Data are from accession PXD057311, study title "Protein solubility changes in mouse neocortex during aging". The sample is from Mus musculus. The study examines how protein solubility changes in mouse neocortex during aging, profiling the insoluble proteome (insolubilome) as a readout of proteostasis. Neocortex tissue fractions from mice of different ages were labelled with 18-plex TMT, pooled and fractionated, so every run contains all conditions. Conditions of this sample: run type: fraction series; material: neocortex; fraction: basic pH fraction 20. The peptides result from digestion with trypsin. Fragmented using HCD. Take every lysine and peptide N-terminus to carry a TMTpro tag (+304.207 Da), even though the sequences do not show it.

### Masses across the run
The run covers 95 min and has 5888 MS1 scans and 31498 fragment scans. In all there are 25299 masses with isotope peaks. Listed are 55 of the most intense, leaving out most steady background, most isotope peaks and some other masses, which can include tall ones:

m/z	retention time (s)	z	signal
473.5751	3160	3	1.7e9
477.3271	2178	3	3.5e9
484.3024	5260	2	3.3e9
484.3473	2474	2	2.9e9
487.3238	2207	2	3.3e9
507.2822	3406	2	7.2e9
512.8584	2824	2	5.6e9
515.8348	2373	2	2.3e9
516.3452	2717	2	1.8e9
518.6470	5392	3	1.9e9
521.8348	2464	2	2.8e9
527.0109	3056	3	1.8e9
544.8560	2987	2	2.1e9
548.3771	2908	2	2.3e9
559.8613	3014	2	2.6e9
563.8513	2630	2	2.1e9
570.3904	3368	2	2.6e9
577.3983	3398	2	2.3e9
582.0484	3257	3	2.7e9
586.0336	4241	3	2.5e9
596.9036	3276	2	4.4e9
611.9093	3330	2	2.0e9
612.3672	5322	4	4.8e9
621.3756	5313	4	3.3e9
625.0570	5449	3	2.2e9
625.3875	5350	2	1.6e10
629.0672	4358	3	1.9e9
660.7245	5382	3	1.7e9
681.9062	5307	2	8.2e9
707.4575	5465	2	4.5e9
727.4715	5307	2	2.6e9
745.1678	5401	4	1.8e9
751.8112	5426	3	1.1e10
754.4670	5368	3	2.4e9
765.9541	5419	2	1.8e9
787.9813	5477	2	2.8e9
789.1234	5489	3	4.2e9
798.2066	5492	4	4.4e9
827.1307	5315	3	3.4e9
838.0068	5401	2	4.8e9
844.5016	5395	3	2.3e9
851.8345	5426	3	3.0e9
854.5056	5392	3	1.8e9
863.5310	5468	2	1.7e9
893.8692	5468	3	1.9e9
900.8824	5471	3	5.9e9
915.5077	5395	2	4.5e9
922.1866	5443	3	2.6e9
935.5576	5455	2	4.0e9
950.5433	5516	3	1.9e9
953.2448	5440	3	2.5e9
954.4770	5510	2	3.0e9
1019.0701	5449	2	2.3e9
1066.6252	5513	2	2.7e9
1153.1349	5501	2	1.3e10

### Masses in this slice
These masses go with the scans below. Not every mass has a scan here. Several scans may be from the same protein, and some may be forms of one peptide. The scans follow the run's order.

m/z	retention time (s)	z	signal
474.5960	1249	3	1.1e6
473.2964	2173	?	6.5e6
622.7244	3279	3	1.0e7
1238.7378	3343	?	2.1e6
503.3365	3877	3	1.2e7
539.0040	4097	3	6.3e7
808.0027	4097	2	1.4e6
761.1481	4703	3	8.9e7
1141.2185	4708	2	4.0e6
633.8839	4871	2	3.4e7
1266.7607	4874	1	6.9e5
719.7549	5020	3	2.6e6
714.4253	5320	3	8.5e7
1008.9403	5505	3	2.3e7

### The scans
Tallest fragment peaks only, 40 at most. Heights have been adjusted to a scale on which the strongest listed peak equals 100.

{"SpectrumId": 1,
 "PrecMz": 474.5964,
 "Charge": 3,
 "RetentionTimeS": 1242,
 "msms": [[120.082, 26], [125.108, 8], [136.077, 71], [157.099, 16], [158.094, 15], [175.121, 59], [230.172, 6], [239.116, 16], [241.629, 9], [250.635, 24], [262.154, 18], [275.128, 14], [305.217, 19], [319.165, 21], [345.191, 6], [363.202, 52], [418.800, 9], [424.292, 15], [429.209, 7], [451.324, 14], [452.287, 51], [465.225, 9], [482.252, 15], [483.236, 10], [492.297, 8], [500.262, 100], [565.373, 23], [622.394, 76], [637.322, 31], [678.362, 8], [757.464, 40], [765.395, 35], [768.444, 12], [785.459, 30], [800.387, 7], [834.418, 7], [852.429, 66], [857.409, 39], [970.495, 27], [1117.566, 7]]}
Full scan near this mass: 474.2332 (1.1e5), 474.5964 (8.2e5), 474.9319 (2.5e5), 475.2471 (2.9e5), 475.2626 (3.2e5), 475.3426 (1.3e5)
Peptide call: FLGYHHTSR - 99%
Source protein: Myotubularin-related protein 5 (Sbf1, Q6ZPE2)
Peak annotations:
- 175.121: y1
- 262.154: y2
- 363.202: y3
- 500.262: y4
- 250.635: y4^2
- 637.322: y5
- 319.165: y5^2
- 800.387: y6
- 857.409: y7
- 429.209: y7^2
- 970.495: y8
- 452.287: b1
- 565.373: b2
- 622.394: b3
- 785.459: b4
- 158.094: y1-17
- 345.191: y3-18
- 482.252: y4-18
- 483.236: y4-17
- 241.629: y4-18^2
- 424.292: a1
- 757.464: a4
- 239.116: HT internal
- 275.128: HH internal
- 120.082: immonium F
- 136.077: immonium Y
- 305.217: cleaved tag

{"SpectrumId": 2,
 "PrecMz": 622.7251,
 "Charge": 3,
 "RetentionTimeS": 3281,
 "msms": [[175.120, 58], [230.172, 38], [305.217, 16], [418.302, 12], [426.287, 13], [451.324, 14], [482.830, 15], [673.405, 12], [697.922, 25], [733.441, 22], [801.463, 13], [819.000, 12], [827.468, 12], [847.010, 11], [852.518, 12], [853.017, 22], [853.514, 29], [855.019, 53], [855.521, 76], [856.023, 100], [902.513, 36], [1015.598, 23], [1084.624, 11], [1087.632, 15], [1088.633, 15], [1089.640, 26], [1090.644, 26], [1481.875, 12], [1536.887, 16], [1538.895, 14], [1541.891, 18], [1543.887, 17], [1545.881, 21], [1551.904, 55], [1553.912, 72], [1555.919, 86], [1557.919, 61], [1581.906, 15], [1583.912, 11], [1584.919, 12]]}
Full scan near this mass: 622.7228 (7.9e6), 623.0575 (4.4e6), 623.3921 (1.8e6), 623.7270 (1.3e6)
Peptide call: NKITQSNAILR - 99%
Source protein: Glutathione S-transferase Mu 5 (Gstm5, P48774)
Peak annotations:
- 175.120: y1
- 673.405: y6
- 801.463: y7
- 902.513: y8
- 1015.598: y9
- 426.287: b2^2
- 482.830: b3^2
- 697.922: b7^2
- 733.441: b8^2
- 305.217: cleaved tag

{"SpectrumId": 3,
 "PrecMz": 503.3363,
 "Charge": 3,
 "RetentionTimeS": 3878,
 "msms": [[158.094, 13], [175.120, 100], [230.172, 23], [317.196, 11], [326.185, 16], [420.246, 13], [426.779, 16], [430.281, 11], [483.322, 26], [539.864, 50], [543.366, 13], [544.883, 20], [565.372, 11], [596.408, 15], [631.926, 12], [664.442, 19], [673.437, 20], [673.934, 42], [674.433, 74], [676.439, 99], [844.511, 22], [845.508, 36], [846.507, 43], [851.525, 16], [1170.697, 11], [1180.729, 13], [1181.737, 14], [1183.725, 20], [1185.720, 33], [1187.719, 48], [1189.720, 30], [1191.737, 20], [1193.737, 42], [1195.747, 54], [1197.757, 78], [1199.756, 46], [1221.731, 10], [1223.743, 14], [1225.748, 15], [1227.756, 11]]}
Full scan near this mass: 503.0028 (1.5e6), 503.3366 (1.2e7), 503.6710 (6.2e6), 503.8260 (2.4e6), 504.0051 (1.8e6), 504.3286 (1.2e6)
Peptide call: DKLLIAAR - 99%
Source protein: E3 ubiquitin-protein ligase TRIP12 (Trip12, G5E870)
Peak annotations:
- 175.120: y1
- 317.196: y3
- 430.281: y4
- 543.366: y5
- 544.883: y7^2
- 420.246: b1
- 426.779: b2^2
- 483.322: b3^2
- 539.864: b4^2
- 596.408: b5^2
- 631.926: b6^2
- 158.094: y1-17

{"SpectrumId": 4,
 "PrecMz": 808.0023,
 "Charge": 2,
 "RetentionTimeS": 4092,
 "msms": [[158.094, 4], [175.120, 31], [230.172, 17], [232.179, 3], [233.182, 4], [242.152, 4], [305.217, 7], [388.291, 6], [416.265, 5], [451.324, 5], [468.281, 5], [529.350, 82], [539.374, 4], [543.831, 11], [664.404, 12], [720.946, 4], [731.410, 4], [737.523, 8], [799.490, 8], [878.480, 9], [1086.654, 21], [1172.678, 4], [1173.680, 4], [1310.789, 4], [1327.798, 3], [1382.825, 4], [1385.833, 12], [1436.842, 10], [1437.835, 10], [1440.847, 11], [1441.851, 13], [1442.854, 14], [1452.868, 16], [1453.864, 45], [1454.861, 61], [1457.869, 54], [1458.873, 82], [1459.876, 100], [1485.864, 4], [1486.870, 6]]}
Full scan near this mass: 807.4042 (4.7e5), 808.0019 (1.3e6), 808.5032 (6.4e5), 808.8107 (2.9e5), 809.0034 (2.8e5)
Peptide call: KFSDIQIR - 99%
Source protein: C-1-tetrahydrofolate synthase, cytoplasmic (Mthfd1, Q922D8)
Peak annotations:
- 175.120: y1
- 416.265: y3
- 529.350: y4
- 731.410: y6
- 878.480: y7
- 737.523: b1
- 1086.654: b4
- 543.831: b4^2
- 1327.798: b6
- 664.404: b6^2
- 720.946: b7^2
- 158.094: y1-17
- 799.490: precursor-17^2
- 305.217: cleaved tag

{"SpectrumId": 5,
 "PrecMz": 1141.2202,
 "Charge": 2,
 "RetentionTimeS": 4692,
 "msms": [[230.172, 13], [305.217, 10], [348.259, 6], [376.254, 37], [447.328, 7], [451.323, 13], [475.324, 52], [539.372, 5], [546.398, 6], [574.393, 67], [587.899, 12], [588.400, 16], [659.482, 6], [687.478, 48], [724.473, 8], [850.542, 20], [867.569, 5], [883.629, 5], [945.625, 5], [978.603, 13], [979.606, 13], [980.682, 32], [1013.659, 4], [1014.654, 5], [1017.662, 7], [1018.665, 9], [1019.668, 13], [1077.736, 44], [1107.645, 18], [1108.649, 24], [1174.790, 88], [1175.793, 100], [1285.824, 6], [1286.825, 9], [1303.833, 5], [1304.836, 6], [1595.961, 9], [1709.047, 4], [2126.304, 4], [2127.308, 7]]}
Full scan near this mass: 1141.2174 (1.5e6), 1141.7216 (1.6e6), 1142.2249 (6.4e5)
Peptide call: AVVIYQEPPPKK - 99%
Source protein: Long-chain-fatty-acid--CoA ligase ACSBG1 (Acsbg1, Q99PU5)
Peak annotations:
- 451.323: y1
- 883.629: y2
- 980.682: y3
- 1077.736: y4
- 1174.790: y5
- 1303.833: y6
- 376.254: b1
- 475.324: b2
- 574.393: b3
- 687.478: b4
- 850.542: b5
- 978.603: b6
- 1107.645: b7
- 1285.824: y6-18
- 348.259: a1
- 447.328: a2
- 546.398: a3
- 659.482: a4
- 724.473: PPPK internal
- 305.217: cleaved tag
- 979.606: b6 iso1
- 1108.649: b7 iso1
- 1175.793: y5 iso1
- 1304.836: y6 iso1

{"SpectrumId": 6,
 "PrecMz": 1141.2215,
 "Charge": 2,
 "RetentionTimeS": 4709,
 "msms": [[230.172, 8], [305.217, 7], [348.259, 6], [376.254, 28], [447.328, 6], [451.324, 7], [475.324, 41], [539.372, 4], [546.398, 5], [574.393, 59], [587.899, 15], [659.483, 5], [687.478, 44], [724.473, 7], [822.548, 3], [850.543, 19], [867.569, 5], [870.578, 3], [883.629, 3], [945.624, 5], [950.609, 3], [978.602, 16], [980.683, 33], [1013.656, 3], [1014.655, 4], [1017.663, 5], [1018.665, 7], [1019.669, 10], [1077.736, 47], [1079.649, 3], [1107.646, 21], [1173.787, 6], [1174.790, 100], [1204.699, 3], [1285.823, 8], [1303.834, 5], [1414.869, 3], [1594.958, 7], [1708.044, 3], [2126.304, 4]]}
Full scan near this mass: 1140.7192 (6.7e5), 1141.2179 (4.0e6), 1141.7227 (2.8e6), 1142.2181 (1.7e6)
The same precursor as scan 5 and at about the same time. The peaks in common include scan 5's b6, b7, y1, y2, y3, y4, y5 and y6.
Peptide call: AVVIYQEPPPKK - 99%
Source protein: Long-chain-fatty-acid--CoA ligase ACSBG1 (Acsbg1, Q99PU5)
Peak annotations:
- 451.324: y1
- 883.629: y2
- 980.683: y3
- 1077.736: y4
- 1174.790: y5
- 1303.834: y6
- 1594.958: y8
- 1708.044: y9
- 376.254: b1
- 475.324: b2
- 574.393: b3
- 687.478: b4
- 850.543: b5
- 978.602: b6
- 1107.646: b7
- 1204.699: b8
- 1285.823: y6-18
- 1414.869: y7-17
- 348.259: a1
- 447.328: a2
- 546.398: a3
- 659.483: a4
- 822.548: a5
- 950.609: a6
- 1079.649: a7
- 724.473: PPPK internal
- 305.217: cleaved tag

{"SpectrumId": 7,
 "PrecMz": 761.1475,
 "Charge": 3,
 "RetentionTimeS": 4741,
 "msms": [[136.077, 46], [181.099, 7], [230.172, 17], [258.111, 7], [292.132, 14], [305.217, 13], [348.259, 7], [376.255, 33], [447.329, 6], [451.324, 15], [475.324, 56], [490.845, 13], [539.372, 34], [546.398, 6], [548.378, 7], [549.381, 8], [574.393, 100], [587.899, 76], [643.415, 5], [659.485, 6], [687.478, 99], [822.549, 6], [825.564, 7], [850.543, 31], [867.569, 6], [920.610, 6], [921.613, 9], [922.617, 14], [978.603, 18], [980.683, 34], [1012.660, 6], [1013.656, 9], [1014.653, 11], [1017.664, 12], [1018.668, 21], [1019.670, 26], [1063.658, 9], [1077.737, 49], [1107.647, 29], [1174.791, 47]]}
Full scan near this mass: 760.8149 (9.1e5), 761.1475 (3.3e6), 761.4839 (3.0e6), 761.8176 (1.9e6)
The same neutral mass as scan 5, in a different charge state. Recurring here: that scan's b4, b5, b6, b7, y1, y3, y4 and y5.
Peptide call: AVVIYQEPPPKK - 99%
Source protein: Long-chain-fatty-acid--CoA ligase ACSBG1 (Acsbg1, Q99PU5)
Peak annotations:
- 451.324: y1
- 980.683: y3
- 490.845: y3^2
- 1077.737: y4
- 539.372: y4^2
- 1174.791: y5
- 587.899: y5^2
- 376.255: b1
- 475.324: b2
- 574.393: b3
- 687.478: b4
- 850.543: b5
- 978.603: b6
- 1107.647: b7
- 643.415: y6-18^2
- 348.259: a1
- 447.329: a2
- 546.398: a3
- 659.485: a4
- 822.549: a5
- 258.111: QE internal
- 292.132: YQ internal
- 136.077: immonium Y
- 305.217: cleaved tag

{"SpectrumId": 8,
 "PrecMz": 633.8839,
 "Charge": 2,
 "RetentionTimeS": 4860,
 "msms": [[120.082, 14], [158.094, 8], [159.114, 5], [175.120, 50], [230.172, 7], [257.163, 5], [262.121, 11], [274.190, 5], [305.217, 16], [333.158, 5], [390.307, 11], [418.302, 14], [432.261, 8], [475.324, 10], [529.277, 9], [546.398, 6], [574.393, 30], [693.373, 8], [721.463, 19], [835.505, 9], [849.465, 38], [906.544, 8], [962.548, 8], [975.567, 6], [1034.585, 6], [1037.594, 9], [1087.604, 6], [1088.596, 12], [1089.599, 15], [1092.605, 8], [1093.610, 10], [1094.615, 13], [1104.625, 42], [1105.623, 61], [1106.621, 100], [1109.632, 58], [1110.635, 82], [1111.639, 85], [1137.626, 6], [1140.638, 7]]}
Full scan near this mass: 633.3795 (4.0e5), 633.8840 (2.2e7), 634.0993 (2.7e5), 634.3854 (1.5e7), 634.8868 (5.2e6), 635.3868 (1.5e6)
Peptide call: IGVFNASVR - 99%
Source protein: Ras-related protein Rab-23 (Rab23, Q9D4I9)
Peak annotations:
- 175.120: y1
- 274.190: y2
- 432.261: y4
- 693.373: y6
- 849.465: y8
- 418.302: b1
- 475.324: b2
- 574.393: b3
- 721.463: b4
- 835.505: b5
- 906.544: b6
- 158.094: y1-17
- 257.163: y2-17
- 529.277: y5-17
- 975.567: b7-18
- 390.307: a1
- 546.398: a3
- 333.158: FNA internal
- 120.082: immonium F
- 305.217: cleaved tag

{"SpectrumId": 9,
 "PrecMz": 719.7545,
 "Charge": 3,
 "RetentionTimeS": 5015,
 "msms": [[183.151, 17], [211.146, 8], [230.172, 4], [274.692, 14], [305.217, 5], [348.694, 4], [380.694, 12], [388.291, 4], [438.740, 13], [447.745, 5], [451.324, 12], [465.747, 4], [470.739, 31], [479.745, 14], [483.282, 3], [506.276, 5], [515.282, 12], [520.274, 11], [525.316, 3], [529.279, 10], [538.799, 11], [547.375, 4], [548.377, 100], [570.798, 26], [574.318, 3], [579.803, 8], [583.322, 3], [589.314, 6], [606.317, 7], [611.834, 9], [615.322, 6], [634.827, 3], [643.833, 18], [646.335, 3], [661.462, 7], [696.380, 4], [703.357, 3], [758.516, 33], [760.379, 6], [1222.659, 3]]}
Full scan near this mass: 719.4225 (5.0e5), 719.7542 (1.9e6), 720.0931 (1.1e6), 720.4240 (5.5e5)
Peptide call: M[Oxidation]HGGGPTVTAGLPLPK - 99%
Source protein: C-1-tetrahydrofolate synthase, cytoplasmic (Mthfd1, Q922D8)
Peak annotations:
- 451.324: y1
- 548.377: y2
- 274.692: y2^2
- 661.462: y3
- 758.516: y4
- 589.314: b2
- 646.335: b3
- 703.357: b4
- 760.379: b5
- 380.694: b5^2
- 479.745: b7^2
- 529.279: b8^2
- 579.803: b9^2
- 615.322: b10^2
- 643.833: b11^2
- 525.316: b2-64
- 696.380: b5-64
- 470.739: b7-18^2
- 520.274: b8-18^2
- 570.798: b9-18^2
- 606.317: b10-18^2
- 1222.659: b11-64
- 634.827: b11-18^2
- 183.151: LP-28 internal
- 211.146: LP internal
- 305.217: cleaved tag

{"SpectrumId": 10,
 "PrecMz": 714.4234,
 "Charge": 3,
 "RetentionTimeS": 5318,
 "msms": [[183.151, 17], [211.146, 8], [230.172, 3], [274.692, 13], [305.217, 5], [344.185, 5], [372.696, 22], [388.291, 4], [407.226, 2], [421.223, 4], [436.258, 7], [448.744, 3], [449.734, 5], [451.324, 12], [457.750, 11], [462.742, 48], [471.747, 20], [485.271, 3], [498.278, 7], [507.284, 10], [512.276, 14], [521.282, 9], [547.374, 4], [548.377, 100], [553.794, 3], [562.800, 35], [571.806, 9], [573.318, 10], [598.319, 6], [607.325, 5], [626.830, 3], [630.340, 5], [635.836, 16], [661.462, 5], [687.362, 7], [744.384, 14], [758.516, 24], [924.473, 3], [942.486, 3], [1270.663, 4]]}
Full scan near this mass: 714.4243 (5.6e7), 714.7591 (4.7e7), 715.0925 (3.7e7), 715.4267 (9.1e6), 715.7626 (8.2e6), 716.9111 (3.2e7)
Compared with scan 9, this peptide measures about 15.99 Da lighter. Recurring here: scan 9's y1, y2, y2^2, y3 and y4. Shifted by that mass, divided by the ion's charge: that scan's b2 to 573.318, b3 to 630.340, b4 to 687.362, b5 to 744.384, b5^2 to 372.696.
Peptide call: MHGGGPTVTAGLPLPK - 99%
Source protein: C-1-tetrahydrofolate synthase, cytoplasmic (Mthfd1, Q922D8)
Peak annotations:
- 451.324: y1
- 548.377: y2
- 274.692: y2^2
- 661.462: y3
- 758.516: y4
- 436.258: b1
- 573.318: b2
- 630.340: b3
- 687.362: b4
- 344.185: b4^2
- 744.384: b5
- 372.696: b5^2
- 421.223: b6^2
- 942.486: b7
- 471.747: b7^2
- 521.282: b8^2
- 571.806: b9^2
- 607.325: b10^2
- 1270.663: b11
- 635.836: b11^2
- 924.473: b7-18
- 462.742: b7-18^2
- 512.276: b8-18^2
- 562.800: b9-18^2
- 598.319: b10-18^2
- 626.830: b11-18^2
- 183.151: LP-28 internal
- 211.146: LP internal
- 305.217: cleaved tag

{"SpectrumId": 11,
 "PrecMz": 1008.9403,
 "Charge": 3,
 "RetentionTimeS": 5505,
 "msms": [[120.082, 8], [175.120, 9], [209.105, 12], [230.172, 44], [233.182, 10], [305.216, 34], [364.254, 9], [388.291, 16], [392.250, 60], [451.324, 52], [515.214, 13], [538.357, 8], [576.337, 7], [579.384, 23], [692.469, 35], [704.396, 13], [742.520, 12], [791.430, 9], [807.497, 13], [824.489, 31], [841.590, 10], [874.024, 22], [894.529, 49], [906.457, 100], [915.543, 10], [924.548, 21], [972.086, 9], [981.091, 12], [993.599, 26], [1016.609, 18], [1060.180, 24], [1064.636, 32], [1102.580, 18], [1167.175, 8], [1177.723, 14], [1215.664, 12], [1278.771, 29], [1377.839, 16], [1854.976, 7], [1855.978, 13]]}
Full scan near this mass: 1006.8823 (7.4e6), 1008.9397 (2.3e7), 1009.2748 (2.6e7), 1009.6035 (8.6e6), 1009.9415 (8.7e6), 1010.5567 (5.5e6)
Peptide call: SPSQSDPVLKVTLAVSDLQK - 99%
Source protein: Glyoxalase domain-containing protein 4 (Glod4, Q9CPV4)
Peak annotations:
- 451.324: y1
- 579.384: y2
- 692.469: y3
- 807.497: y4
- 894.529: y5
- 993.599: y6
- 1064.636: y7
- 1177.723: y8
- 1278.771: y9
- 1377.839: y10
- 1060.180: y14^2
- 392.250: b1
- 576.337: b3
- 704.396: b4
- 791.430: b5
- 906.457: b6
- 1102.580: b8
- 1215.664: b9
- 824.489: b10^2
- 874.024: b11^2
- 924.548: b12^2
- 981.091: b13^2
- 1016.609: b14^2
- 1167.175: b17^2
- 915.543: b12-18^2
- 972.086: b13-18^2
- 364.254: a1
- 515.214: PSQSD internal
- 742.520: PVLK internal
- 841.590: PVLKV internal
- 305.216: cleaved tag

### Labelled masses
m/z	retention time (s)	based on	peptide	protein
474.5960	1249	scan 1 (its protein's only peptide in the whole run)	FLGYHHTSR	Sbf1 (rests on one peptide)
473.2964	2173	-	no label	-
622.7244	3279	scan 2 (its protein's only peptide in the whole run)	NKITQSNAILR	Gstm5 (rests on one peptide)
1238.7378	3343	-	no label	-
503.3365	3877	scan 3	DKLLIAAR	Trip12
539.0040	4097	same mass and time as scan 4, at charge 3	KFSDIQIR	Mthfd1
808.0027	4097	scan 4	KFSDIQIR	Mthfd1
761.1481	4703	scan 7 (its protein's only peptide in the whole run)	AVVIYQEPPPKK	Acsbg1 (rests on one peptide)
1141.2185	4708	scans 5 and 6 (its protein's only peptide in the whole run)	AVVIYQEPPPKK	Acsbg1 (rests on one peptide)
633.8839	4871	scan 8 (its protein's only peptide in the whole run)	IGVFNASVR	Rab23 (rests on one peptide)
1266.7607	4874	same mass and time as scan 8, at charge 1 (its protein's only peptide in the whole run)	IGVFNASVR	Rab23 (rests on one peptide)
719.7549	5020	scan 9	M[Oxidation]HGGGPTVTAGLPLPK	Mthfd1
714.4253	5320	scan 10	MHGGGPTVTAGLPLPK	Mthfd1
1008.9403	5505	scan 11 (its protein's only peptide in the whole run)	SPSQSDPVLKVTLAVSDLQK	Glod4 (rests on one peptide)

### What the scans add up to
- Scans 4, 9 and 10: 2 peptides of C-1-tetrahydrofolate synthase, cytoplasmic (Mthfd1, Q922D8). These scans cover residues 488-495 and 706-721 of its 935 residues.